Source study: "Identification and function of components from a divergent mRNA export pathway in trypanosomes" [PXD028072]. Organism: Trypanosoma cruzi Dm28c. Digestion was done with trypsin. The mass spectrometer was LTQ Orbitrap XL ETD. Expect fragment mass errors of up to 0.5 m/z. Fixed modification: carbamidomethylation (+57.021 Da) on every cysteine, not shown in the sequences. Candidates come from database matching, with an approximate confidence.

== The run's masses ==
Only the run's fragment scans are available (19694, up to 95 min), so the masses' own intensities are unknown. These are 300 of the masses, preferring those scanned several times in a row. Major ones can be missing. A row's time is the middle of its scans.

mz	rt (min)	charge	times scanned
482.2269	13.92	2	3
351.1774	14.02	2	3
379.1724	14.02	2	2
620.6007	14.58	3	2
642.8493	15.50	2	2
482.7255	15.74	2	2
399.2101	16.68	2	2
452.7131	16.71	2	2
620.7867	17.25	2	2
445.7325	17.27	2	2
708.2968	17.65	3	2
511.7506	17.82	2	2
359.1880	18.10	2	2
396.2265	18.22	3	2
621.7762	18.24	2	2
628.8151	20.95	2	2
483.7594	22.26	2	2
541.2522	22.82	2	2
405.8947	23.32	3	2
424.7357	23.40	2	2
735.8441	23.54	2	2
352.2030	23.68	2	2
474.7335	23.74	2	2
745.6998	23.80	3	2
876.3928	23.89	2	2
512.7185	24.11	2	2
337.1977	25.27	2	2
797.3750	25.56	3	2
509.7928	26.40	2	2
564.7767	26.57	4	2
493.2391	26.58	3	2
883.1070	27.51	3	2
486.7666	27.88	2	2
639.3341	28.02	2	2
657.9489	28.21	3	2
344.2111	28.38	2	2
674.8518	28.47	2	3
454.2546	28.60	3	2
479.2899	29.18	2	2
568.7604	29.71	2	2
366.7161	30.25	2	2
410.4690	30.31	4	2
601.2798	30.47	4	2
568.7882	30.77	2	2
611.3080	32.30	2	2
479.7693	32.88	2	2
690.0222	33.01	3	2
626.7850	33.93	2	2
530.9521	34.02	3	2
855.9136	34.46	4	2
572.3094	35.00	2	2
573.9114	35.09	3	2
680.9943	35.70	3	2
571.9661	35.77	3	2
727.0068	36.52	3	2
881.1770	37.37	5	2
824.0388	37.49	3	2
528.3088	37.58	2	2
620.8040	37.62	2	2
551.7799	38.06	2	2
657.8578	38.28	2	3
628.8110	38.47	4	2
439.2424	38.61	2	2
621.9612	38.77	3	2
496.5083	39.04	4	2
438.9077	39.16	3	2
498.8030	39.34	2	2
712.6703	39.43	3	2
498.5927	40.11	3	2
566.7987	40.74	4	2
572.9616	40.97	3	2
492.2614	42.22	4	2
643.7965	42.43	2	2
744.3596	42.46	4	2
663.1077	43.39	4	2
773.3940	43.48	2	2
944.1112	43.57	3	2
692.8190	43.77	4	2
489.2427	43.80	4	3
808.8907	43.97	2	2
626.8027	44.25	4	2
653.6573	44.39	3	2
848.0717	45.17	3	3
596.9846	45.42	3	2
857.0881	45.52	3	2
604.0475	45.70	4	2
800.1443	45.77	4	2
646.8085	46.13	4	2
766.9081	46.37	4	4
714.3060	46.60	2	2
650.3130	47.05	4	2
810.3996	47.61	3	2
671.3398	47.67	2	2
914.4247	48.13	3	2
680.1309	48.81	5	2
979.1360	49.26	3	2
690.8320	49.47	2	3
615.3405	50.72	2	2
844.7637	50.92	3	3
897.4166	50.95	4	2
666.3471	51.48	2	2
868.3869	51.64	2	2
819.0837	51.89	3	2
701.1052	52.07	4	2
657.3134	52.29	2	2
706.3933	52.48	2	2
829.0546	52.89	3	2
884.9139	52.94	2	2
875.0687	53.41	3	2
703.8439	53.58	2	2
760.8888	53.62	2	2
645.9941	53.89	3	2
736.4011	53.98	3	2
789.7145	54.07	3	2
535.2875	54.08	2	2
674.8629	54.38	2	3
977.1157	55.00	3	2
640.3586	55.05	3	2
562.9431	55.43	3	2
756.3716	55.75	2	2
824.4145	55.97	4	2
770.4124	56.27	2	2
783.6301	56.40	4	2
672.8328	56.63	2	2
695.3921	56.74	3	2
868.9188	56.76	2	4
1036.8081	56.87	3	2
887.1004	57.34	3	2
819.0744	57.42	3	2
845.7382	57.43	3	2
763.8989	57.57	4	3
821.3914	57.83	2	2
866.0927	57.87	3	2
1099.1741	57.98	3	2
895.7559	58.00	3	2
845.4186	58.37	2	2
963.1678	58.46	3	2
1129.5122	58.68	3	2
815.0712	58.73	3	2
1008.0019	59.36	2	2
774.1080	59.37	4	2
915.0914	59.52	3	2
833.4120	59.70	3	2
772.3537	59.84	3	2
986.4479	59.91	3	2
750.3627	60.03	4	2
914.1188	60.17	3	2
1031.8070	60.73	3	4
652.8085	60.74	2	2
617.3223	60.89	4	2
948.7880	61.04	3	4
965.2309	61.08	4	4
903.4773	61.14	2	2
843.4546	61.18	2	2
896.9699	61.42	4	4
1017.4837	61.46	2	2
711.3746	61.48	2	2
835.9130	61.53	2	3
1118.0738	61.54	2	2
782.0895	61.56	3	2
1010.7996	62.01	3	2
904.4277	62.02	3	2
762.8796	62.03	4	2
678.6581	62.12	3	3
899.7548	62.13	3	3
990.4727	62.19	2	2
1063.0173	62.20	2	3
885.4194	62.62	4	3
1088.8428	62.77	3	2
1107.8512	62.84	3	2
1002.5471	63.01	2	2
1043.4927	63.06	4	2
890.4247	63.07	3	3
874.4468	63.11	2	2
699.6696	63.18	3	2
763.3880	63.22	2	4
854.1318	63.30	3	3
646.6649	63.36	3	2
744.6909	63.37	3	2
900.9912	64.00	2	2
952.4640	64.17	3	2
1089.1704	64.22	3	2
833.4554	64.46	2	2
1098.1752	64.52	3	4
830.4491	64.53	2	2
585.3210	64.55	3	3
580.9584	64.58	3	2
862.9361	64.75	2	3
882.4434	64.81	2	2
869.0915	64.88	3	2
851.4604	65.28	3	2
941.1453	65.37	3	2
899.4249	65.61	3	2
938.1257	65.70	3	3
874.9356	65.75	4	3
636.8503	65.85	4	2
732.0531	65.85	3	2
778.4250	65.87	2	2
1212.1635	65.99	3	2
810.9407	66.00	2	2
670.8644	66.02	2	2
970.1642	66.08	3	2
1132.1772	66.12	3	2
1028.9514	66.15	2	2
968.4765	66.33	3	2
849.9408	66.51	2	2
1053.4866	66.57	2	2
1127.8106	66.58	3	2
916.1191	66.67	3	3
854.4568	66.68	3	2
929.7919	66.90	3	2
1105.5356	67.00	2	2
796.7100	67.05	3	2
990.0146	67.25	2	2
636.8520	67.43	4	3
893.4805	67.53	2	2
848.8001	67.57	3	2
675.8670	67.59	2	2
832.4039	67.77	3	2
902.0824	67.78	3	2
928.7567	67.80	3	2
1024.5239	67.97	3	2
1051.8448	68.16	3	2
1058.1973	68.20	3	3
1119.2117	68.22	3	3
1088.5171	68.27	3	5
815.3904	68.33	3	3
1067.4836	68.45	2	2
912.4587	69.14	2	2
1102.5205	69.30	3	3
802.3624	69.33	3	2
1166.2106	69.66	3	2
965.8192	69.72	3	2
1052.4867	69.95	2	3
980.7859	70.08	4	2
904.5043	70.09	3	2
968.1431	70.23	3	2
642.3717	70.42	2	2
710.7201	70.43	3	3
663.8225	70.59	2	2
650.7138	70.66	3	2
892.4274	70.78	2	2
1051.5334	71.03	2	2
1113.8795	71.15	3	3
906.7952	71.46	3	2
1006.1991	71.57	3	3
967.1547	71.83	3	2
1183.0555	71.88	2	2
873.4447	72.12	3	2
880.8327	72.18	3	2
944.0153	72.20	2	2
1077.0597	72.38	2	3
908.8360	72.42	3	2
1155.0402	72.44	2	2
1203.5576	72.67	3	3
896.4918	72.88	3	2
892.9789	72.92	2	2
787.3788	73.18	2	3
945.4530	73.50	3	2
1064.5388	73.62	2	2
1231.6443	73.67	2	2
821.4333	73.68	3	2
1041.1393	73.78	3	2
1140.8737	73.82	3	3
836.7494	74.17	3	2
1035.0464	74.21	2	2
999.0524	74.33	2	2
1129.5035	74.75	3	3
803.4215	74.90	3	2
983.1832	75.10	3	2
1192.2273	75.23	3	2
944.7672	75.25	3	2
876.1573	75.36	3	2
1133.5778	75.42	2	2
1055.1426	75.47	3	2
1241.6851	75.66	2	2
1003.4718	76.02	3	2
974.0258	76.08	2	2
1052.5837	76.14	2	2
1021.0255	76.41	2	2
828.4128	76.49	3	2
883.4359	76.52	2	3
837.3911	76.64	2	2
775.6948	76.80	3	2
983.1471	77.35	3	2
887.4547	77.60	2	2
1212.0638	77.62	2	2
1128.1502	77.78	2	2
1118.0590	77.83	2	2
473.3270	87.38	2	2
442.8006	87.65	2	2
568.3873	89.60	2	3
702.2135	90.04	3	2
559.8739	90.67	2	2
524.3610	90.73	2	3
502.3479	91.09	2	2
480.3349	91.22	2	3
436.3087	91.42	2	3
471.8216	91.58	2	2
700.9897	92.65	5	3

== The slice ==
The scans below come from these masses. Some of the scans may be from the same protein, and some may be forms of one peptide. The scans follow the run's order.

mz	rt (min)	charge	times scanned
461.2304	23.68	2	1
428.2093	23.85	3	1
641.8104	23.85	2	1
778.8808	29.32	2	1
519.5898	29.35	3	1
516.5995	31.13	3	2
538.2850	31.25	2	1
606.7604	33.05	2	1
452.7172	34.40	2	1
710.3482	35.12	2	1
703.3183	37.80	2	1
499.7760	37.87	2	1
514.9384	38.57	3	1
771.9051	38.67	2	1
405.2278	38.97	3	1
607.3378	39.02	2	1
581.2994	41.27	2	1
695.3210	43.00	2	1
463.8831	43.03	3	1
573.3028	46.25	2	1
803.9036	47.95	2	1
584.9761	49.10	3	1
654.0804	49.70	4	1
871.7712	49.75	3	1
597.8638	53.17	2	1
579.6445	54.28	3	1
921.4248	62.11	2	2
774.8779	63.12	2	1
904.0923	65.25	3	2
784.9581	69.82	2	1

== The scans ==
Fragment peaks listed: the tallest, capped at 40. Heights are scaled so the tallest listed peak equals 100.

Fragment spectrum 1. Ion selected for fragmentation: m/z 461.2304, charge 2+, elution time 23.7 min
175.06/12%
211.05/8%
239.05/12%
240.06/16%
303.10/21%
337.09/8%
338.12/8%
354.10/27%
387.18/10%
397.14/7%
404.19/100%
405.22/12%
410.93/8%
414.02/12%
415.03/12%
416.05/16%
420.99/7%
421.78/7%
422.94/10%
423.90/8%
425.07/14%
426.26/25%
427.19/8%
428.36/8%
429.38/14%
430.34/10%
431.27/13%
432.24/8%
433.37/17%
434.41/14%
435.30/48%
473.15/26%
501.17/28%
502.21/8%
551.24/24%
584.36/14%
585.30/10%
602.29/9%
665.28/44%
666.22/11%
Ions assigned:
* 175.06 = y1
* 303.10 = y2
* 404.19 = y3
* 551.24 = y4
* 665.28 = y5
* 397.14 = y6(2+)
* 387.18 = y3-NH3
* 239.05 = b2-H2O
* 240.06 = b2-NH3
* 354.10 = b3-NH3
* 501.17 = b4-NH3
* 602.29 = b5-NH3
* 405.22 = y3 13C
* 502.21 = b4-NH3 13C
* 666.22 = y5 13C
Proposed sequence: QQNFTQR 99%
Protein: Flagellar attachment zone protein 1 conserved domain-containing protein (C4B63_24g197, A0A2V2VFP9)

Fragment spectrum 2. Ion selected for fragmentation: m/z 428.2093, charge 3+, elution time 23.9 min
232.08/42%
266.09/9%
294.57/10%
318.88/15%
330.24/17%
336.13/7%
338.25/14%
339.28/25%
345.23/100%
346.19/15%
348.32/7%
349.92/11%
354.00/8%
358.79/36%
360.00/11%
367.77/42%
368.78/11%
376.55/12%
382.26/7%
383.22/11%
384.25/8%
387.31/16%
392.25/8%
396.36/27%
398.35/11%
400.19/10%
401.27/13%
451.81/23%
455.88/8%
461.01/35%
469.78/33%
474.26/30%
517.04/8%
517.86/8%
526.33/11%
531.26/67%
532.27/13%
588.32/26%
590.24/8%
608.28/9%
Ions assigned:
* 232.08 = y2
* 345.23 = y3
* 474.26 = y4
* 531.26 = y5
* 588.32 = y6
* 294.57 = y6(2+)
* 338.25 = y7(2+)
* 608.28 = b6
* 348.32 = b7(2+)
* 469.78 = b10(2+)
* 526.33 = b11(2+)
* 590.24 = b6-H2O
* 339.28 = b7-H2O(2+)
* 367.77 = b8-H2O(2+)
* 396.36 = b9-H2O(2+)
* 532.27 = y5 13C
Proposed sequence: ELHGGNSGGEIGR 99%
Protein: Flagellar attachment zone protein 1 conserved domain-containing protein (C4B63_24g197, A0A2V2VFP9)

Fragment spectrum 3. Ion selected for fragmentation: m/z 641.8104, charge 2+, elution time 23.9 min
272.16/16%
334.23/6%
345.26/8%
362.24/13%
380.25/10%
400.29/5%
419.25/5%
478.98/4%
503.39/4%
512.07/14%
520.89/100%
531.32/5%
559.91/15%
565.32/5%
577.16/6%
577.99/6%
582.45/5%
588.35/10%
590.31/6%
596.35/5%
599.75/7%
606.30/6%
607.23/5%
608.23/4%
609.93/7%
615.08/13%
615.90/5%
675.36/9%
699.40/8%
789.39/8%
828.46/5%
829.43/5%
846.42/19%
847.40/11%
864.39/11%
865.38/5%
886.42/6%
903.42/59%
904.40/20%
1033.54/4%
The same neutral mass as scan 2, at another charge and at about the same time. Recurring here: scan 2's y3, y5 and y6.
Ions assigned:
* 345.26 = y3
* 531.32 = y5
* 588.35 = y6
* 675.36 = y7
* 789.39 = y8
* 846.42 = y9
* 903.42 = y10
* 520.89 = y11(2+)
* 380.25 = b3
* 828.46 = y9-H2O
* 886.42 = y10-NH3
* 362.24 = b3-H2O
* 419.25 = b4-H2O
* 590.31 = b6-H2O
* 1033.54 = b11-H2O
* 847.40 = y9 13C
* 904.40 = y10 13C
Proposed sequence: ELHGGNSGGEIGR 99%
Protein: Flagellar attachment zone protein 1 conserved domain-containing protein (C4B63_24g197, A0A2V2VFP9)

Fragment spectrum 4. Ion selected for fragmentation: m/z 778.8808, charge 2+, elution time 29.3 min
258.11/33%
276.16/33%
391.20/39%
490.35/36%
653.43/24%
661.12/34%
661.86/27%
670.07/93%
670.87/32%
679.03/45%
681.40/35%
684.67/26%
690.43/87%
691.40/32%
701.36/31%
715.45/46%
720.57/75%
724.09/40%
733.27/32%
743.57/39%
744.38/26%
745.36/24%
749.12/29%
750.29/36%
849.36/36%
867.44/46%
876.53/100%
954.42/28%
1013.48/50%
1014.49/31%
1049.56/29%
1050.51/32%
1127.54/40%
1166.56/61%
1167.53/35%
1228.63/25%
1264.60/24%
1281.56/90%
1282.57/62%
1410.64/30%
Ions assigned:
* 276.16 = y2
* 391.20 = y3
* 490.35 = y4
* 690.43 = y6
* 876.53 = y8
* 1013.48 = y9
* 1127.54 = y10
* 1228.63 = y11
* 679.03 = y12(2+)
* 743.57 = y13(2+)
* 681.40 = b6
* 867.44 = b8
* 954.42 = b9
* 1166.56 = b11
* 1281.56 = b12
* 1410.64 = b13
* 750.29 = b7-H2O
* 849.36 = b8-H2O
* 1049.56 = b10-H2O
* 1050.51 = b10-NH3
* 1264.60 = b12-NH3
* 653.43 = a6
* 691.40 = y6 13C
* 1014.49 = y9 13C
* 1167.53 = b11 13C
* 1282.57 = b12 13C
Proposed sequence: AEQTNHSVSIVDEK 99%
Protein: Flagellar attachment zone protein 1 conserved domain-containing protein (C4B63_24g197, A0A2V2VFP9)

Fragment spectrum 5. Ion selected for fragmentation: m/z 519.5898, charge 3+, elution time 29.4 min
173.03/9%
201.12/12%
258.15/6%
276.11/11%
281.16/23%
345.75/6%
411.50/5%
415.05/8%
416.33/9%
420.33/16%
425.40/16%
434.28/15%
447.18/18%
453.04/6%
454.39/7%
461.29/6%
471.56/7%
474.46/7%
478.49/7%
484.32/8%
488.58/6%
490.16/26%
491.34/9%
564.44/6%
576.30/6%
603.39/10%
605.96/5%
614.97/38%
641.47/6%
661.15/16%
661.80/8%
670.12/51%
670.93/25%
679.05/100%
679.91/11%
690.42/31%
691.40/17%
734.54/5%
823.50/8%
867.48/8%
Same neutral mass as scan 4, at another charge and at about the same time. The peaks in common include that scan's b8, y2, y6 and y12(2+).
Ions assigned:
* 276.11 = y2
* 603.39 = y5
* 690.42 = y6
* 345.75 = y6(2+)
* 564.44 = y10(2+)
* 614.97 = y11(2+)
* 679.05 = y12(2+)
* 201.12 = b2
* 867.48 = b8
* 434.28 = b8(2+)
* 641.47 = b12(2+)
* 258.15 = y2-H2O
* 605.96 = y11-H2O(2+)
* 670.12 = y12-H2O(2+)
* 734.54 = y13-H2O(2+)
* 425.40 = b8-H2O(2+)
* 490.16 = y4 or y13-H2O(3+)
* 691.40 = y6 13C
Proposed sequence: AEQTNHSVSIVDEK 99%
Protein: Flagellar attachment zone protein 1 conserved domain-containing protein (C4B63_24g197, A0A2V2VFP9)

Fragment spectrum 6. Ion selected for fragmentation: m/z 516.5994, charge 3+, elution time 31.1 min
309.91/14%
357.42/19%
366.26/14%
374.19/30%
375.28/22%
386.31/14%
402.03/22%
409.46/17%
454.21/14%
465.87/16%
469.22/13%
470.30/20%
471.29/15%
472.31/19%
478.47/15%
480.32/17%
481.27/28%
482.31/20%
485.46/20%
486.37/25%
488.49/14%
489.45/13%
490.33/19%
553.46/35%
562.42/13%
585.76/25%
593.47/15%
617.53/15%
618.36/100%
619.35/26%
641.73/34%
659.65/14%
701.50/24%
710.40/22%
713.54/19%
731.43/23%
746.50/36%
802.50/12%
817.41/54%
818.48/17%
Ions assigned:
* 374.19 = y3
* 618.36 = y5
* 731.43 = y6
* 366.26 = y6(2+)
* 802.50 = y7
* 402.03 = y7(2+)
* 746.50 = b6
* 817.41 = b7
* 409.46 = b7(2+)
* 465.87 = b8(2+)
* 701.50 = b12(2+)
* 469.22 = b4-NH3
* 619.35 = y5 13C
* 818.48 = b7 13C
Proposed sequence: VRETMEALDEARK 98%
Protein: Flagellar attachment zone protein 1 conserved domain-containing protein (C4B63_24g197, A0A2V2VFP9)

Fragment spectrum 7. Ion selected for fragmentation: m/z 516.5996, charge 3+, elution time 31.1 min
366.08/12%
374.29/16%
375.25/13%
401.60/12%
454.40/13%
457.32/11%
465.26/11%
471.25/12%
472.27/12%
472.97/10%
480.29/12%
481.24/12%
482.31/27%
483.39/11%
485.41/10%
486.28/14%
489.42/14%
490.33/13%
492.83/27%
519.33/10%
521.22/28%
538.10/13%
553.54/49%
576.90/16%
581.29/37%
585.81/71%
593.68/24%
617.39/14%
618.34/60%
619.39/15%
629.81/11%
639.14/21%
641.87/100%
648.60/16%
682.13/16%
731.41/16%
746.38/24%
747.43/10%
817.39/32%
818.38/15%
Same precursor as scan 6 and at about the same time. The peaks in common include that scan's b6, b7, y3, y5 and y6.
Ions assigned:
* 374.29 = y3
* 618.34 = y5
* 731.41 = y6
* 486.28 = b4
* 617.39 = b5
* 746.38 = b6
* 817.39 = b7
* 619.39 = y5 13C
* 747.43 = b6 13C
* 818.38 = b7 13C
Proposed sequence: VRETMEALDEARK 99%
Protein: Flagellar attachment zone protein 1 conserved domain-containing protein (C4B63_24g197, A0A2V2VFP9)

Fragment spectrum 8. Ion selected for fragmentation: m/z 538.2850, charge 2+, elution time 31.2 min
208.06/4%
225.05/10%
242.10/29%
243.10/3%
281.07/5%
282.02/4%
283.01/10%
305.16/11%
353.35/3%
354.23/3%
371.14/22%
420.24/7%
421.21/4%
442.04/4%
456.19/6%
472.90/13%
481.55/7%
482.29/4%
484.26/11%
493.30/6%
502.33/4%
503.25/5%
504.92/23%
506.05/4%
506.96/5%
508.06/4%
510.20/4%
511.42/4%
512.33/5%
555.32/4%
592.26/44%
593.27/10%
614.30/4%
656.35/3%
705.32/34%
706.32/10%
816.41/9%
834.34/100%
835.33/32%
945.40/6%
Ions assigned:
* 305.16 = y3
* 420.24 = y4
* 592.26 = y6
* 705.32 = y7
* 834.34 = y8
* 242.10 = b2
* 371.14 = b3
* 484.26 = b4
* 555.32 = b5
* 656.35 = b6
* 503.25 = y5-H2O
* 816.41 = y8-H2O
* 945.40 = y9-NH3
* 472.90 = y9-H2O(2+)
* 225.05 = b2-NH3
* 354.23 = b3-NH3
* 456.19 = a4
* 593.27 = y6 13C
* 706.32 = y7 13C
* 835.33 = y8 13C
Proposed sequence: LQEIATDTGK 99%
Protein: Flagellar attachment zone protein 1 conserved domain-containing protein (C4B63_24g197, A0A2V2VFP9)

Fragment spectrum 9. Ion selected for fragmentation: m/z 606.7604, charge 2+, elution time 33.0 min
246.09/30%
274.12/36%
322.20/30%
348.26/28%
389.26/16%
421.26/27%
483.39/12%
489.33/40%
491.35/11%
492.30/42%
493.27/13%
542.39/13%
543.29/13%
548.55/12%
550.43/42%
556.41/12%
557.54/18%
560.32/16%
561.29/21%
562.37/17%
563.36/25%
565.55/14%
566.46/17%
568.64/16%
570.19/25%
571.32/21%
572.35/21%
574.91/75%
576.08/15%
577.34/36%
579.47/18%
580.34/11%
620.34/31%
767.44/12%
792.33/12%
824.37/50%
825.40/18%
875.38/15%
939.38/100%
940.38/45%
Ions assigned:
* 322.20 = y2
* 421.26 = y3
* 492.30 = y4
* 620.34 = y5
* 767.44 = y6
* 824.37 = y7
* 939.38 = y8
* 563.36 = y9(2+)
* 274.12 = b2
* 389.26 = b3
* 792.33 = b7
* 246.09 = a2
* 493.27 = y4 13C
* 825.40 = y7 13C
* 940.38 = y8 13C
Proposed sequence: SWDGM(ox)QAVM(ox)R 99%
Protein: Flagellar attachment zone protein 1 conserved domain-containing protein (C4B63_24g197, A0A2V2VFP9)

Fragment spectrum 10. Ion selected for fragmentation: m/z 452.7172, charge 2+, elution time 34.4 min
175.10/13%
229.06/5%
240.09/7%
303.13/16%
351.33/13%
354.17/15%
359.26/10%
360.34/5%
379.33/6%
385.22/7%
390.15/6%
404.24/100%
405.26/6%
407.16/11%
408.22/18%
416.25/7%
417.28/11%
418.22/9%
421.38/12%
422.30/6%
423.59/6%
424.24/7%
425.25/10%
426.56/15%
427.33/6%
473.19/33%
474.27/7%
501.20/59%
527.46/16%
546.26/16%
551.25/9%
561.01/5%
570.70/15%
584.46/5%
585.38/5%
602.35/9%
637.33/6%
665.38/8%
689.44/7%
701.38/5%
Against scan 1, this peptide measures about 17.03 Da lighter. The peaks in common include that scan's y1, y2, y3, y4 and y5.
Ions assigned:
* 175.10 = y1
* 303.13 = y2
* 404.24 = y3
* 551.25 = y4
* 665.38 = y5
* 240.09 = b2
* 354.17 = b3
* 501.20 = b4
* 602.35 = b5
* 473.19 = a4
* 405.26 = y3 13C
Proposed sequence: (pyro)-QQNFTQR 99%
Protein: Flagellar attachment zone protein 1 conserved domain-containing protein (C4B63_24g197, A0A2V2VFP9)

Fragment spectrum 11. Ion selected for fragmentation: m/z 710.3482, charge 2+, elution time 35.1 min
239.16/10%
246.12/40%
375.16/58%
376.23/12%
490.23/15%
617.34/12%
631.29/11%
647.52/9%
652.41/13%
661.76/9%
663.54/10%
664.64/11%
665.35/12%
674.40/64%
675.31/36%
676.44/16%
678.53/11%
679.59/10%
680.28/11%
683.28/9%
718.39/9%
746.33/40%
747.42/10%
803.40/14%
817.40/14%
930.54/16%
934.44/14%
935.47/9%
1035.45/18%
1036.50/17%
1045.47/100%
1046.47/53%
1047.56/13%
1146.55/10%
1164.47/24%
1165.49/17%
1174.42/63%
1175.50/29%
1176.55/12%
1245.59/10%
Compared with scan 6, the neutral mass is about 128.09 Da lighter. The peaks in common include that scan's b6 and b7. Shifted by that mass: that scan's y3 to 246.12 (y2 here), y5 to 490.23 (y4 here), y7 to 674.40 (y6 here).
Ions assigned:
* 246.12 = y2
* 375.16 = y3
* 490.23 = y4
* 674.40 = y6
* 803.40 = y7
* 934.44 = y8
* 1035.45 = y9
* 1164.47 = y10
* 617.34 = b5
* 746.33 = b6
* 817.40 = b7
* 930.54 = b8
* 1045.47 = b9
* 1174.42 = b10
* 1245.59 = b11
* 239.16 = b2-NH3
* 718.39 = a6
* 1146.55 = y10-H2O or a10
* 376.23 = y3 13C
* 675.31 = y6 13C
* 747.42 = b6 13C
* 935.47 = y8 13C
* 1046.47 = b9 13C
* 1165.49 = y10 13C
* 1175.50 = b10 13C
Proposed sequence: VRETMEALDEAR 99%
Protein: Flagellar attachment zone protein 1 conserved domain-containing protein (C4B63_24g197, A0A2V2VFP9)

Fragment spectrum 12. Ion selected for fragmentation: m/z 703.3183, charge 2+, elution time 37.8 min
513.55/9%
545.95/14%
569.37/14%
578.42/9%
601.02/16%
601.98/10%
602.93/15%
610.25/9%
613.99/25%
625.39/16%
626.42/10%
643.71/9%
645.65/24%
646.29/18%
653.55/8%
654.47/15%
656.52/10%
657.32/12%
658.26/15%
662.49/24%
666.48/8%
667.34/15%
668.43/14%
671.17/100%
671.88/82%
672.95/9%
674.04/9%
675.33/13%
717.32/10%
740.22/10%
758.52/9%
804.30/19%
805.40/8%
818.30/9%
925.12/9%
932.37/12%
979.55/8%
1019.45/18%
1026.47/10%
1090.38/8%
Ions assigned:
* 804.30 = y6
* 932.37 = y7
* 1019.45 = y8
* 1090.38 = y9
* 545.95 = y9(2+)
* 610.25 = y10(2+)
* 717.32 = b7
* 818.30 = b8
* 805.40 = y6 13C
Proposed sequence: DAEASKDTM(ox)FFK 99%
Protein: Flagellar attachment zone protein 1 conserved domain-containing protein (C4B63_24g197, A0A2V2VFP9)

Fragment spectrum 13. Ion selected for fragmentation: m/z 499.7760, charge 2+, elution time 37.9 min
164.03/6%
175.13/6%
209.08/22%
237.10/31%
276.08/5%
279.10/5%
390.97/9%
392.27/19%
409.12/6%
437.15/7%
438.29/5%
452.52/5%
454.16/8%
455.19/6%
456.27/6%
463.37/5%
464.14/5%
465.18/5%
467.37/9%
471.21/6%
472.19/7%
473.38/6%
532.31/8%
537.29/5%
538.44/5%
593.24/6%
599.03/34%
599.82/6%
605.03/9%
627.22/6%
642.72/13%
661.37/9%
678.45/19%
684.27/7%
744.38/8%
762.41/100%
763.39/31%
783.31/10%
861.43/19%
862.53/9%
Ions assigned:
* 175.13 = y1
* 532.31 = y4
* 661.37 = y5
* 762.41 = y6
* 861.43 = y7
* 237.10 = b2
* 467.37 = b4
* 744.38 = y6-H2O
* 209.08 = a2
* 763.39 = y6 13C
* 862.53 = y7 13C
Proposed sequence: HVTEMLLR 99%
Protein: Flagellar attachment zone protein 1 conserved domain-containing protein (C4B63_24g197, A0A2V2VFP9)

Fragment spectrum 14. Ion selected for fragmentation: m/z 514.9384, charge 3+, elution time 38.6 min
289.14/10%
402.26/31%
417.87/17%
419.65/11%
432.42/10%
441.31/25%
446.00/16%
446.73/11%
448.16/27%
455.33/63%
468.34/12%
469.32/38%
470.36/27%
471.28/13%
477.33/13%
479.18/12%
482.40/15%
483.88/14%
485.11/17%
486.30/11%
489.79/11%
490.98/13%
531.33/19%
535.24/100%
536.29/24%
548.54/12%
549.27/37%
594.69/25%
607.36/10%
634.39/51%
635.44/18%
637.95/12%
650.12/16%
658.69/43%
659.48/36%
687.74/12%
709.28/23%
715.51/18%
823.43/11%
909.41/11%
Ions assigned:
* 448.16 = y3
* 535.24 = y4
* 634.39 = y5
* 417.87 = y7(2+)
* 482.40 = y8(2+)
* 687.74 = y12(2+)
* 479.18 = b5
* 709.28 = b7
* 909.41 = b9
* 455.33 = b9(2+)
* 548.54 = b11(2+)
* 536.29 = y4 13C
* 635.44 = y5 13C
Proposed sequence: APGRPTESLVSICR 99%
Protein: Flagellar attachment zone protein 1 conserved domain-containing protein (C4B63_24g197, A0A2V2VFP9)

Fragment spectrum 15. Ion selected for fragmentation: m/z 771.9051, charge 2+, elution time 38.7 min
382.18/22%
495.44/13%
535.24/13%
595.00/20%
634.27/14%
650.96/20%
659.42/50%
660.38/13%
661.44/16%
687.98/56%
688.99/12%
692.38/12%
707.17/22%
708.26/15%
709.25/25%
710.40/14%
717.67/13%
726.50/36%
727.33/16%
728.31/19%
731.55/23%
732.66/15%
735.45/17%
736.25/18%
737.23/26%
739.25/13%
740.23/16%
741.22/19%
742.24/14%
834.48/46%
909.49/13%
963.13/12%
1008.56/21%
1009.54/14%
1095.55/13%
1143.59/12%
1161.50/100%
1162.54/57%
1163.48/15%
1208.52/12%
The same neutral mass as scan 14, at another charge and at about the same time. Shared peaks include that scan's b7, b9, y4, y5 and y12(2+).
Ions assigned:
* 535.24 = y4
* 634.27 = y5
* 834.48 = y7
* 1161.50 = y10
* 659.42 = y11(2+)
* 687.98 = y12(2+)
* 382.18 = b4
* 709.25 = b7
* 909.49 = b9
* 1008.56 = b10
* 1095.55 = b11
* 1208.52 = b12
* 1143.59 = y10-H2O
* 692.38 = b7-NH3
* 710.40 = b7 13C
* 1009.54 = b10 13C
* 1162.54 = y10 13C
Proposed sequence: APGRPTESLVSICR 99%
Protein: Flagellar attachment zone protein 1 conserved domain-containing protein (C4B63_24g197, A0A2V2VFP9)

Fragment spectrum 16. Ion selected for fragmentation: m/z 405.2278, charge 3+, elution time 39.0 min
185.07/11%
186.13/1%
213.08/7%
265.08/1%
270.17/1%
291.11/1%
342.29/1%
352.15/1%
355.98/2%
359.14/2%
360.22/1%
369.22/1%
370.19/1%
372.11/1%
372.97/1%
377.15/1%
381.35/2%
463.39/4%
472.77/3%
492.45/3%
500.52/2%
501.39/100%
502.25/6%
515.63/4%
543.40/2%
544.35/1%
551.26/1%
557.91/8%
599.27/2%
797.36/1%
Ions assigned:
* 599.27 = y5
* 472.77 = y8(2+)
* 501.39 = y9(2+)
* 557.91 = y10(2+)
* 213.08 = b2
* 492.45 = y9-H2O(2+)
* 185.07 = a2
Proposed sequence: VIGFPTSTHVR 99%
Protein: Flagellar attachment zone protein 1 conserved domain-containing protein (C4B63_24g197, A0A2V2VFP9)

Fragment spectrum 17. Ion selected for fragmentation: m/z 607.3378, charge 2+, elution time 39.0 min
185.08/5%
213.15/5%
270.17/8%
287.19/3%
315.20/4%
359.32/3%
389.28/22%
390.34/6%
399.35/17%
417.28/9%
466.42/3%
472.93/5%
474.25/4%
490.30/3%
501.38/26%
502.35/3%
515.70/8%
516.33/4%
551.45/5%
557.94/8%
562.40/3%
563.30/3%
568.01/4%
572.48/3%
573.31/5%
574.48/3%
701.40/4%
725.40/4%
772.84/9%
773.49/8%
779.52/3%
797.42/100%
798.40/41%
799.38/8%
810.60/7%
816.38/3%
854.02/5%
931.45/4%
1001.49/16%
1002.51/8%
The same neutral mass as scan 16, at another charge and at about the same time. Recurring here: scan 16's b2, y8(2+), y9(2+) and y10(2+).
Ions assigned:
* 797.42 = y7
* 472.93 = y8(2+)
* 1001.49 = y9
* 501.38 = y9(2+)
* 557.94 = y10(2+)
* 213.15 = b2
* 270.17 = b3
* 417.28 = b4
* 779.52 = y7-H2O
* 185.08 = a2
* 389.28 = a4
* 399.35 = y7(2+) or b4-H2O
* 798.40 = y7 13C
* 1002.51 = y9 13C
Proposed sequence: VIGFPTSTHVR 90%
Protein: Flagellar attachment zone protein 1 conserved domain-containing protein (C4B63_24g197, A0A2V2VFP9)

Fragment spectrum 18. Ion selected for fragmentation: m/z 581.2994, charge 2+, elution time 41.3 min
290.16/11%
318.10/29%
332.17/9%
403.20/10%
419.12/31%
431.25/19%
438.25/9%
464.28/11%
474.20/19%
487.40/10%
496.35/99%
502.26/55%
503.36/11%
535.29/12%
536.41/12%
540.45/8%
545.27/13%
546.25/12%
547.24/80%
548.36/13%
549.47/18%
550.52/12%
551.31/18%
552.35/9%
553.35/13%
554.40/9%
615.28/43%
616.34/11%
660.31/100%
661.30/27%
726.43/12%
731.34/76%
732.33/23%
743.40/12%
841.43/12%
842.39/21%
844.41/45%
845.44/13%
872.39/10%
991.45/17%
Ions assigned:
* 419.12 = y3
* 547.24 = y4
* 660.31 = y5
* 731.34 = y6
* 844.41 = y7
* 991.45 = y8
* 496.35 = y8(2+)
* 318.10 = b3
* 431.25 = b4
* 502.26 = b5
* 615.28 = b6
* 743.40 = b7
* 872.39 = b8
* 726.43 = b7-NH3
* 403.20 = a4
* 474.20 = a5
* 290.16 = y2 or a3
* 503.36 = b5 13C
* 548.36 = y4 13C
* 616.34 = b6 13C
* 661.30 = y5 13C
* 732.33 = y6 13C
* 845.44 = y7 13C
Proposed sequence: AVM(ox)LALQEDR 99%
Protein: Flagellar attachment zone protein 1 conserved domain-containing protein (C4B63_24g197, A0A2V2VFP9)

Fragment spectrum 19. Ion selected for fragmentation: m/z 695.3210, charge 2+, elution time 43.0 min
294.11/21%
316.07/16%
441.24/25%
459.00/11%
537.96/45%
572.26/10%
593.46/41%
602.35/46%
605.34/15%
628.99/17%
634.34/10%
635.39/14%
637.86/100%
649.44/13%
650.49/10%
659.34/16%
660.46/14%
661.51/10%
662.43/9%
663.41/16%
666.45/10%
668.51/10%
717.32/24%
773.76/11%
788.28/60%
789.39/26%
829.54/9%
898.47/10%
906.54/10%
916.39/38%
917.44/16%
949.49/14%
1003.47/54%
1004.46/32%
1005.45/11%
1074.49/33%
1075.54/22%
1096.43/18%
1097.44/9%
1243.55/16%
Compared with scan 12, the neutral mass is about 15.99 Da lighter. Recurring here: scan 12's b7. Shifted by that mass, divided by the ion's charge: scan 12's y6 to 788.28, y7 to 916.39, y8 to 1003.47, y9 to 1074.49, y9(2+) to 537.96.
Ions assigned:
* 294.11 = y2
* 441.24 = y3
* 572.26 = y4
* 788.28 = y6
* 916.39 = y7
* 459.00 = y7(2+)
* 1003.47 = y8
* 1074.49 = y9
* 537.96 = y9(2+)
* 637.86 = y11(2+)
* 316.07 = b3
* 717.32 = b7
* 949.49 = b9
* 1096.43 = b10
* 1243.55 = b11
* 898.47 = y7-H2O
* 593.46 = y10-H2O(2+)
* 602.35 = b6 or y10(2+)
* 789.39 = y6 13C
* 917.44 = y7 13C
* 1004.46 = y8 13C
* 1075.54 = y9 13C
* 1097.44 = b10 13C
Proposed sequence: DAEASKDTMFFK 99%
Protein: Flagellar attachment zone protein 1 conserved domain-containing protein (C4B63_24g197, A0A2V2VFP9)

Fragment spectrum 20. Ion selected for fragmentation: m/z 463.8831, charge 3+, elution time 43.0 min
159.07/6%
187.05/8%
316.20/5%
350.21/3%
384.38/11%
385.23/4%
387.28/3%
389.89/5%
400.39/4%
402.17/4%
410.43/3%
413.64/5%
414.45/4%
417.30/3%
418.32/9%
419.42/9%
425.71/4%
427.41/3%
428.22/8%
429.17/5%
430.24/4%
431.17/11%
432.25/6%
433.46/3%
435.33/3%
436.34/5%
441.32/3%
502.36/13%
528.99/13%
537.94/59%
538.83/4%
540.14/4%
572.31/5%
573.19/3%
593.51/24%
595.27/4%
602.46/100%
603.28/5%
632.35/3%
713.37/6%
The same neutral mass as scan 19, at another charge and at about the same time. Recurring here: that scan's b3, y3, y4 and y9(2+).
Ions assigned:
* 441.32 = y3
* 572.31 = y4
* 502.36 = y8(2+)
* 537.94 = y9(2+)
* 187.05 = b2
* 316.20 = b3
* 387.28 = b4
* 528.99 = y9-H2O(2+)
* 593.51 = y10-H2O(2+)
* 159.07 = a2
* 602.46 = y10(2+) or b6
Proposed sequence: DAEASKDTMFFK 99%
Protein: Flagellar attachment zone protein 1 conserved domain-containing protein (C4B63_24g197, A0A2V2VFP9)

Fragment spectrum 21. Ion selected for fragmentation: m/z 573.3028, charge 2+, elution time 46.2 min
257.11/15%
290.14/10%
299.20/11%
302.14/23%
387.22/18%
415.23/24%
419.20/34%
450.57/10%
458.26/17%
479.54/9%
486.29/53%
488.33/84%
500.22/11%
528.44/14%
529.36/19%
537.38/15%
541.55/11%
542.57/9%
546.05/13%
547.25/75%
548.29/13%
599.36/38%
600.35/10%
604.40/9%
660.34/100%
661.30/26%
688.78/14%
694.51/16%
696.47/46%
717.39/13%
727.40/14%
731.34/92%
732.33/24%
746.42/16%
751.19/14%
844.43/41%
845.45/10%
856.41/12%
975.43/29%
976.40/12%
Relative to scan 18, the neutral mass is about 15.99 Da lighter. Shared peaks include that scan's y3, y4, y5, y6 and y7. Moved by the same mass: that scan's b3 to 302.14, b4 to 415.23, b5 to 486.29, b6 to 599.36, b7 to 727.40.
Ions assigned:
* 290.14 = y2
* 419.20 = y3
* 547.25 = y4
* 660.34 = y5
* 731.34 = y6
* 844.43 = y7
* 975.43 = y8
* 488.33 = y8(2+)
* 302.14 = b3
* 415.23 = b4
* 486.29 = b5
* 599.36 = b6
* 727.40 = b7
* 856.41 = b8
* 387.22 = a4
* 458.26 = a5
* 548.29 = y4 13C
* 600.35 = b6 13C
* 661.30 = y5 13C
* 732.33 = y6 13C
* 845.45 = y7 13C
* 976.40 = y8 13C
Proposed sequence: AVMLALQEDR 99%
Protein: Flagellar attachment zone protein 1 conserved domain-containing protein (C4B63_24g197, A0A2V2VFP9)

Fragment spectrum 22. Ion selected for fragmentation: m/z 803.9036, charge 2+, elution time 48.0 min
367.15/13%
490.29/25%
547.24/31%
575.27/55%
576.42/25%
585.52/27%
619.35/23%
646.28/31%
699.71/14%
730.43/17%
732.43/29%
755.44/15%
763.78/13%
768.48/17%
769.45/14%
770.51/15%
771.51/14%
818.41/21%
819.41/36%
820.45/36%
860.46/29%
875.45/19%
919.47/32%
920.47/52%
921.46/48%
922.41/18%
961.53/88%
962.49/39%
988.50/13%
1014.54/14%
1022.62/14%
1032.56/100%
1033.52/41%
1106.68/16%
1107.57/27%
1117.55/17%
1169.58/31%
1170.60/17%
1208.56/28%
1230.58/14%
Ions assigned:
* 490.29 = y4
* 619.35 = y5
* 732.43 = y6
* 860.46 = y7
* 961.53 = y8
* 1032.56 = y9
* 1169.58 = y10
* 585.52 = y10(2+)
* 367.15 = b4
* 575.27 = b6
* 646.28 = b7
* 875.45 = b9
* 988.50 = b10
* 1117.55 = b11
* 1230.58 = b12
* 1014.54 = y9-H2O
* 547.24 = a6
* 576.42 = b6 13C
* 962.49 = y8 13C
* 1033.52 = y9 13C
* 1170.60 = y10 13C
Proposed sequence: (pyro)-QPSAAHATQIEIAMR 99%
Protein: Flagellar attachment zone protein 1 conserved domain-containing protein (C4B63_24g197, A0A2V2VFP9)

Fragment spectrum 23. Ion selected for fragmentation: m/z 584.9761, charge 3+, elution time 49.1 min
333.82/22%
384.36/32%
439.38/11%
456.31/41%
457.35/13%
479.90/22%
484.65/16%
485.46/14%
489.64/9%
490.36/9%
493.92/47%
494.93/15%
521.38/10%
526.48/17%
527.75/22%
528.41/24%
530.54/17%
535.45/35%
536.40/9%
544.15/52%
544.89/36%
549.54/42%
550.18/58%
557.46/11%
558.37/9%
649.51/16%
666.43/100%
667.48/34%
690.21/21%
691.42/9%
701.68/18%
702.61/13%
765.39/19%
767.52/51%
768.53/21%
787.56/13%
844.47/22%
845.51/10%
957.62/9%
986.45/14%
Ions assigned:
* 456.31 = y4
* 666.43 = y6
* 333.82 = y6(2+)
* 767.52 = y7
* 384.36 = y7(2+)
* 986.45 = b8
* 493.92 = b8(2+)
* 544.15 = b9(2+)
* 535.45 = b9-H2O(2+)
* 484.65 = y9(2+) or b8-H2O(2+)
* 649.51 = b11(2+) or y6-NH3
* 457.35 = y4 13C
* 667.48 = y6 13C
* 768.53 = y7 13C
Proposed sequence: LM(ox)HLDCTVTPLPLAR 90%
Protein: Flagellar attachment zone protein 1 conserved domain-containing protein (C4B63_24g197, A0A2V2VFP9)

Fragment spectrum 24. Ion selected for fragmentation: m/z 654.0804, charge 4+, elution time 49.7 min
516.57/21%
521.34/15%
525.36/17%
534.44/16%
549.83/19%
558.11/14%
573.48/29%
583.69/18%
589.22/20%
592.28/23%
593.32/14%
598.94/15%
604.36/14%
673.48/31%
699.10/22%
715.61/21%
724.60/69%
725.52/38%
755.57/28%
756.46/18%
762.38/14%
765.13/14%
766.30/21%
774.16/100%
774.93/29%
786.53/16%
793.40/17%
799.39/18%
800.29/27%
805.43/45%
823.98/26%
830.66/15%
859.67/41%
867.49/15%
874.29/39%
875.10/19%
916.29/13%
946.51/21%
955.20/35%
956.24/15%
Ions assigned:
* 521.34 = y5
* 592.28 = y6
* 724.60 = y13(2+)
* 774.16 = y14(2+)
* 830.66 = y15(2+)
* 874.29 = y16(2+)
* 805.43 = y22(3+)
* 867.49 = b8
* 534.44 = b10(2+)
* 955.20 = b17(2+)
Proposed sequence: AEQTNHSVSIVDEKLQEIATDTGK 90%
Protein: Flagellar attachment zone protein 1 conserved domain-containing protein (C4B63_24g197, A0A2V2VFP9)

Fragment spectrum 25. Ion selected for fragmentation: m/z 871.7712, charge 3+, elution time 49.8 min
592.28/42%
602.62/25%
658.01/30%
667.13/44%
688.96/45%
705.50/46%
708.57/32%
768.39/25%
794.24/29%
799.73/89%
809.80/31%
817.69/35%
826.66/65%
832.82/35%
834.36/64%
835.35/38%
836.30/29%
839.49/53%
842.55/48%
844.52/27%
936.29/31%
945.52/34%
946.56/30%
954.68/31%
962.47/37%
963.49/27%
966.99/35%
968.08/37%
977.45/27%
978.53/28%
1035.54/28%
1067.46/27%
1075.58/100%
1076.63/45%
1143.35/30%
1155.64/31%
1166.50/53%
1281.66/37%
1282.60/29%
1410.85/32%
Relative to scan 4, the neutral mass is about 1056.54 Da heavier. The peaks in common include scan 4's b11, b12 and b13.
Ions assigned:
* 592.28 = y6
* 705.50 = y7
* 834.36 = y8
* 962.47 = y9
* 1075.58 = y10
* 602.62 = y11(2+)
* 667.13 = y12(2+)
* 966.99 = y18(2+)
* 1035.54 = y19(2+)
* 1143.35 = y21(2+)
* 768.39 = b7
* 1067.46 = b10
* 1166.50 = b11
* 1281.66 = b12
* 1410.85 = b13
* 826.66 = b15(2+)
* 835.35 = y8 13C
* 963.49 = y9 13C
* 1076.63 = y10 13C
* 1282.60 = b12 13C
Proposed sequence: AEQTNHSVSIVDEKLQEIATDTGK 99%
Protein: Flagellar attachment zone protein 1 conserved domain-containing protein (C4B63_24g197, A0A2V2VFP9)

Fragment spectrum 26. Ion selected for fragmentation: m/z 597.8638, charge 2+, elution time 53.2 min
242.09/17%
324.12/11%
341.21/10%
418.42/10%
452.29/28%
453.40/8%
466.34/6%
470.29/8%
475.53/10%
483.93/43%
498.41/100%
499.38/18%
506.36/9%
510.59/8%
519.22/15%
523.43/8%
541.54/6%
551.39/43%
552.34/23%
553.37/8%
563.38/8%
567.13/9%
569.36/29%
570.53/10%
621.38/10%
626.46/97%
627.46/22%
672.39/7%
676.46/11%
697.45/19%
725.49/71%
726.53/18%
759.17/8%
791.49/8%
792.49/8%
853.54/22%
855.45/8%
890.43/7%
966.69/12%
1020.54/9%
Ions assigned:
* 498.41 = y4
* 626.46 = y5
* 725.49 = y6
* 853.54 = y7
* 966.69 = y8
* 483.93 = y8(2+)
* 470.29 = b4
* 569.36 = b5
* 697.45 = b6
* 1020.54 = b9
* 452.29 = b4-H2O
* 551.39 = b5-H2O
* 890.43 = b8-NH3
* 453.40 = b4-H2O 13C
* 499.38 = y4 13C
* 570.53 = b5 13C
* 627.46 = y5 13C
* 726.53 = y6 13C
Proposed sequence: EVLQVQPLLR 99%
Protein: Coatomer subunit beta (TCDM_09757, V5B9A3)

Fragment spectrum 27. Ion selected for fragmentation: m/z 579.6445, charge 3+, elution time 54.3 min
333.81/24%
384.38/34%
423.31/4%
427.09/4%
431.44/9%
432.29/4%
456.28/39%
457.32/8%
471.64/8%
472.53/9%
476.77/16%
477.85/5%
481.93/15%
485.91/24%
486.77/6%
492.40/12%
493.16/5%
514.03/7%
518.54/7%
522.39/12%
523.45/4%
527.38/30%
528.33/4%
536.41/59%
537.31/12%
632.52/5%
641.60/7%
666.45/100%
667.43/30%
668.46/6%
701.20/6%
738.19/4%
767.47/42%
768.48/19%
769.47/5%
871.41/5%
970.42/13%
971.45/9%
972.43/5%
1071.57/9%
Against scan 23, the neutral mass is about 15.99 Da lighter. The peaks in common include scan 23's y4, y6, y6(2+), y7 and y7(2+). Moved by the same mass, divided by the ion's charge: that scan's b8 to 970.42, b8(2+) to 485.91, b9(2+) to 536.41.
Ions assigned:
* 456.28 = y4
* 666.45 = y6
* 333.81 = y6(2+)
* 767.47 = y7
* 384.38 = y7(2+)
* 871.41 = b7
* 970.42 = b8
* 485.91 = b8(2+)
* 1071.57 = b9
* 536.41 = b9(2+)
* 641.60 = b11(2+)
* 476.77 = b8-H2O(2+)
* 527.38 = b9-H2O(2+)
* 457.32 = y4 13C
* 667.43 = y6 13C
* 768.48 = y7 13C
* 971.45 = b8 13C
Proposed sequence: LMHLDCTVTPLPLAR 90%
Protein: Flagellar attachment zone protein 1 conserved domain-containing protein (C4B63_24g197, A0A2V2VFP9)

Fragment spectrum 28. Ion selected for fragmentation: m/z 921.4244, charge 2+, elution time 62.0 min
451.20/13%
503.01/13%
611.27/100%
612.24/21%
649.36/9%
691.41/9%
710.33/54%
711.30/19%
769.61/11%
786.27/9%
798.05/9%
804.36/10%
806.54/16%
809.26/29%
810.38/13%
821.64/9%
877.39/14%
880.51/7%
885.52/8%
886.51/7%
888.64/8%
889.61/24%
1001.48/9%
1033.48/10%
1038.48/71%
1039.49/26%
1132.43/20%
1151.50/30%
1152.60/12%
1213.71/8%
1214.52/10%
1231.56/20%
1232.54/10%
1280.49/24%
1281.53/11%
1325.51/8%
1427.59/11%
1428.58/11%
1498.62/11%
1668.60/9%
Ions assigned:
* 451.20 = y3
* 611.27 = y4
* 710.33 = y5
* 809.26 = y6
* 1038.48 = y8
* 1151.50 = y9
* 1280.49 = y10
* 1427.59 = y11
* 1498.62 = y12
* 806.54 = y13(2+)
* 691.41 = b6
* 804.36 = b7
* 1033.48 = b9
* 1132.43 = b10
* 1231.56 = b11
* 786.27 = b7-H2O
* 1213.71 = b11-H2O
* 1214.52 = b11-NH3
* 612.24 = y4 13C
* 711.30 = y5 13C
* 810.38 = y6 13C
* 1039.49 = y8 13C
* 1152.60 = y9 13C
* 1232.54 = b11 13C
* 1281.53 = y10 13C
* 1428.58 = y11 13C
Proposed sequence: TELAM(ox)ELNDVVCFER 99%
Protein: Flagellar attachment zone protein 1 conserved domain-containing protein (C4B63_24g197, A0A2V2VFP9)

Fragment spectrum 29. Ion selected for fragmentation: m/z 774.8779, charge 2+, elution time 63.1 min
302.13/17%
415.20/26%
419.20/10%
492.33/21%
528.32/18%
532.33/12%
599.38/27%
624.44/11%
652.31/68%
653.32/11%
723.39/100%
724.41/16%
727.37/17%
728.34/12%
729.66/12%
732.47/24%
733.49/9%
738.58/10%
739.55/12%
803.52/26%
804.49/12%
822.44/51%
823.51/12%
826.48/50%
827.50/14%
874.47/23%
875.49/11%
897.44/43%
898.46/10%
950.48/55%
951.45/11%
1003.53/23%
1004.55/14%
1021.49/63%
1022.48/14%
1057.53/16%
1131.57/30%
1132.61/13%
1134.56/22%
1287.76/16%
Ions assigned:
* 492.33 = y4
* 652.31 = y5
* 723.39 = y6
* 822.44 = y7
* 950.48 = y8
* 1021.49 = y9
* 1134.56 = y10
* 624.44 = y11(2+)
* 302.13 = b2
* 415.20 = b3
* 528.32 = b4
* 599.38 = b5
* 727.37 = b6
* 826.48 = b7
* 897.44 = b8
* 1057.53 = b9
* 1003.53 = y9-H2O
* 653.32 = y5 13C
* 724.41 = y6 13C
* 823.51 = y7 13C
* 827.50 = b7 13C
* 898.46 = b8 13C
* 951.45 = y8 13C
* 1004.55 = y9-H2O 13C
* 1022.48 = y9 13C
Proposed sequence: DWLLAQVACSETR 99%
Protein: Flagellar attachment zone protein 1 conserved domain-containing protein (C4B63_24g197, A0A2V2VFP9)

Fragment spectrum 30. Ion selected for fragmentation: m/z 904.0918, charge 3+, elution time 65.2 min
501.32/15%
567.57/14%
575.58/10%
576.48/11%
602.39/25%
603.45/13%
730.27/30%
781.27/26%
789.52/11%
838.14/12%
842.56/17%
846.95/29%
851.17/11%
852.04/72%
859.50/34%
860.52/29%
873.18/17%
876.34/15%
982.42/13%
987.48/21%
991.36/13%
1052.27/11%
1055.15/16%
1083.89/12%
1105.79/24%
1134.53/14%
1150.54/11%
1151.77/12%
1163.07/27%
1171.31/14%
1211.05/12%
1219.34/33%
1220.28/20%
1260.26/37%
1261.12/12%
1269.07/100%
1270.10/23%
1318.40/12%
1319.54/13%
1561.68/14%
Ions assigned:
* 501.32 = y4
* 602.39 = y5
* 730.27 = y6
* 859.50 = y7
* 987.48 = y8
* 1150.54 = y9
* 1318.40 = b11
* 781.27 = b13(2+)
* 991.36 = b16(2+)
* 1055.15 = b17(2+)
* 1105.79 = b18(2+)
* 1219.34 = b20(2+)
* 1269.07 = b21(2+)
* 982.42 = b16-NH3(2+) or b16-H2O(2+)
* 603.45 = y5 13C
* 1319.54 = b11 13C
Proposed sequence: EAEEHVVDDFFLEYQEQTNLVR 90%
Protein: Flagellar attachment zone protein 1 conserved domain-containing protein (C4B63_24g197, A0A2V2VFP9)

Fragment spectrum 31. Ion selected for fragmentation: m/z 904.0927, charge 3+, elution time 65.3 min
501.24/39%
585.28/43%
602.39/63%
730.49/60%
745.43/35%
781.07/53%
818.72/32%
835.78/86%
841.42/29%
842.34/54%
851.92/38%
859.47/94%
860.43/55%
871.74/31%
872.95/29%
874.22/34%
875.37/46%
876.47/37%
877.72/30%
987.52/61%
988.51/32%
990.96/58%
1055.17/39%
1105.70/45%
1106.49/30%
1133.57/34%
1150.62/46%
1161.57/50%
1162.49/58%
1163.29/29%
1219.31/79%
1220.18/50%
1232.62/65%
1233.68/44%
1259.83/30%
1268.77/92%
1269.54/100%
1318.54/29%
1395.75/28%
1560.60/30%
The same precursor as scan 30 and at about the same time. Recurring here: scan 30's b20(2+), b21(2+), y4, y5, y6, y7, y8 and y9.
Ions assigned:
* 501.24 = y4
* 602.39 = y5
* 730.49 = y6
* 859.47 = y7
* 987.52 = y8
* 1150.62 = y9
* 1318.54 = b11
* 1560.60 = b13
* 781.07 = b13(2+)
* 990.96 = b16(2+)
* 1055.17 = b17(2+)
* 1105.70 = b18(2+)
* 1162.49 = b19(2+)
* 1219.31 = b20(2+)
* 1268.77 = b21(2+)
* 841.42 = y7-H2O
* 1259.83 = b21-H2O(2+)
* 860.43 = y7 13C
* 988.51 = y8 13C
Proposed sequence: EAEEHVVDDFFLEYQEQTNLVR 90%
Protein: Flagellar attachment zone protein 1 conserved domain-containing protein (C4B63_24g197, A0A2V2VFP9)

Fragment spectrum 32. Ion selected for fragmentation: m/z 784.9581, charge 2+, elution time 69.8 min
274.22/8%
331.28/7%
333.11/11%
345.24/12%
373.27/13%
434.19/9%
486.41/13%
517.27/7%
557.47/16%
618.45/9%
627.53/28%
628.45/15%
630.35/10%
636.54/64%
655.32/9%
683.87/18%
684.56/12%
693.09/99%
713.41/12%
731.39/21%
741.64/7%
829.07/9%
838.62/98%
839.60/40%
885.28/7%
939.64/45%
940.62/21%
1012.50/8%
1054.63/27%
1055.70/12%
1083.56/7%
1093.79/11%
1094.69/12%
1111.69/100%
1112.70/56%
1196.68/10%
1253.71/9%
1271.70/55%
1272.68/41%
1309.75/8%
Ions assigned:
* 373.27 = y3
* 486.41 = y4
* 557.47 = y5
* 628.45 = y6
* 741.64 = y7
* 838.62 = y8
* 939.64 = y9
* 1054.63 = y10
* 1111.69 = y11
* 1271.70 = y12
* 636.54 = y12(2+)
* 693.09 = y13(2+)
* 630.35 = b6
* 731.39 = b7
* 1012.50 = b10
* 1083.56 = b11
* 1196.68 = b12
* 1309.75 = b13
* 1094.69 = y11-NH3
* 1253.71 = y12-H2O
* 627.53 = y12-H2O(2+)
* 683.87 = y13-H2O(2+)
* 713.41 = b7-H2O
* 839.60 = y8 13C
* 940.62 = y9 13C
* 1055.70 = y10 13C
* 1112.70 = y11 13C
* 1272.68 = y12 13C
Proposed sequence: LAICGDTPLAALLIK 99%
Protein: Flagellar attachment zone protein 1 conserved domain-containing protein (C4B63_24g197, A0A2V2VFP9)

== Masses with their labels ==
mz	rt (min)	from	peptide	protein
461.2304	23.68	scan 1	QQNFTQR	Flagellar attachment zone protein 1 conserved domain-containing protein (A0A2V2VFP9)
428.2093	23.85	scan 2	ELHGGNSGGEIGR	Flagellar attachment zone protein 1 conserved domain-containing protein (A0A2V2VFP9)
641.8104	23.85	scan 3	ELHGGNSGGEIGR	Flagellar attachment zone protein 1 conserved domain-containing protein (A0A2V2VFP9)
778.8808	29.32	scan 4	AEQTNHSVSIVDEK	Flagellar attachment zone protein 1 conserved domain-containing protein (A0A2V2VFP9)
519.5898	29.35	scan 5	AEQTNHSVSIVDEK	Flagellar attachment zone protein 1 conserved domain-containing protein (A0A2V2VFP9)
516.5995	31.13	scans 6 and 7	VRETMEALDEARK	Flagellar attachment zone protein 1 conserved domain-containing protein (A0A2V2VFP9)
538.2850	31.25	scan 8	LQEIATDTGK	Flagellar attachment zone protein 1 conserved domain-containing protein (A0A2V2VFP9)
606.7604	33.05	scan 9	SWDGM(ox)QAVM(ox)R	Flagellar attachment zone protein 1 conserved domain-containing protein (A0A2V2VFP9)
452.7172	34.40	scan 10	(pyro)-QQNFTQR	Flagellar attachment zone protein 1 conserved domain-containing protein (A0A2V2VFP9)
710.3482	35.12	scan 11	VRETMEALDEAR	Flagellar attachment zone protein 1 conserved domain-containing protein (A0A2V2VFP9)
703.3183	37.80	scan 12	DAEASKDTM(ox)FFK	Flagellar attachment zone protein 1 conserved domain-containing protein (A0A2V2VFP9)
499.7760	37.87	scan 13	HVTEMLLR	Flagellar attachment zone protein 1 conserved domain-containing protein (A0A2V2VFP9)
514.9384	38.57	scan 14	APGRPTESLVSICR	Flagellar attachment zone protein 1 conserved domain-containing protein (A0A2V2VFP9)
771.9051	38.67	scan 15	APGRPTESLVSICR	Flagellar attachment zone protein 1 conserved domain-containing protein (A0A2V2VFP9)
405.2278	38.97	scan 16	VIGFPTSTHVR	Flagellar attachment zone protein 1 conserved domain-containing protein (A0A2V2VFP9)
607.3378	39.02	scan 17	VIGFPTSTHVR	Flagellar attachment zone protein 1 conserved domain-containing protein (A0A2V2VFP9)
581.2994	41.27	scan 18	AVM(ox)LALQEDR	Flagellar attachment zone protein 1 conserved domain-containing protein (A0A2V2VFP9)
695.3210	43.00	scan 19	DAEASKDTMFFK	Flagellar attachment zone protein 1 conserved domain-containing protein (A0A2V2VFP9)
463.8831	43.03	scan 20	DAEASKDTMFFK	Flagellar attachment zone protein 1 conserved domain-containing protein (A0A2V2VFP9)
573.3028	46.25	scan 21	AVMLALQEDR	Flagellar attachment zone protein 1 conserved domain-containing protein (A0A2V2VFP9)
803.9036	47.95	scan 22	(pyro)-QPSAAHATQIEIAMR	Flagellar attachment zone protein 1 conserved domain-containing protein (A0A2V2VFP9)
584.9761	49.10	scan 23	LM(ox)HLDCTVTPLPLAR	Flagellar attachment zone protein 1 conserved domain-containing protein (A0A2V2VFP9)
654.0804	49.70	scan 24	AEQTNHSVSIVDEKLQEIATDTGK	Flagellar attachment zone protein 1 conserved domain-containing protein (A0A2V2VFP9)
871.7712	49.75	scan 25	AEQTNHSVSIVDEKLQEIATDTGK	Flagellar attachment zone protein 1 conserved domain-containing protein (A0A2V2VFP9)
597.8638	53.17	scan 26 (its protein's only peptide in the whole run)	EVLQVQPLLR	Coatomer subunit beta (V5B9A3) (rests on one peptide)
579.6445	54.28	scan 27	LMHLDCTVTPLPLAR	Flagellar attachment zone protein 1 conserved domain-containing protein (A0A2V2VFP9)
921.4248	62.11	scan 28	TELAM(ox)ELNDVVCFER	Flagellar attachment zone protein 1 conserved domain-containing protein (A0A2V2VFP9)
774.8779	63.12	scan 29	DWLLAQVACSETR	Flagellar attachment zone protein 1 conserved domain-containing protein (A0A2V2VFP9)
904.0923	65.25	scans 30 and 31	EAEEHVVDDFFLEYQEQTNLVR	Flagellar attachment zone protein 1 conserved domain-containing protein (A0A2V2VFP9)
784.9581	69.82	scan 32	LAICGDTPLAALLIK	Flagellar attachment zone protein 1 conserved domain-containing protein (A0A2V2VFP9)

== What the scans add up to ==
- Scans 1, 2, 3, 4, 5, 6, 7, 8, 9, 10, 11, 12, 13, 14, 15, 16, 17, 18, 19, 20, 21, 22, 23, 24, 25, 27, 28, 29, 30, 31 and 32: 19 peptides of Flagellar attachment zone protein 1 conserved domain-containing protein (C4B63_24g197, A0A2V2VFP9). These scans cover residues 6-20, 34-44, 51-74, 120-132, 147-170, 173-204, 218-230, 239-288, 309-335 and 342-349 of its 795 residues.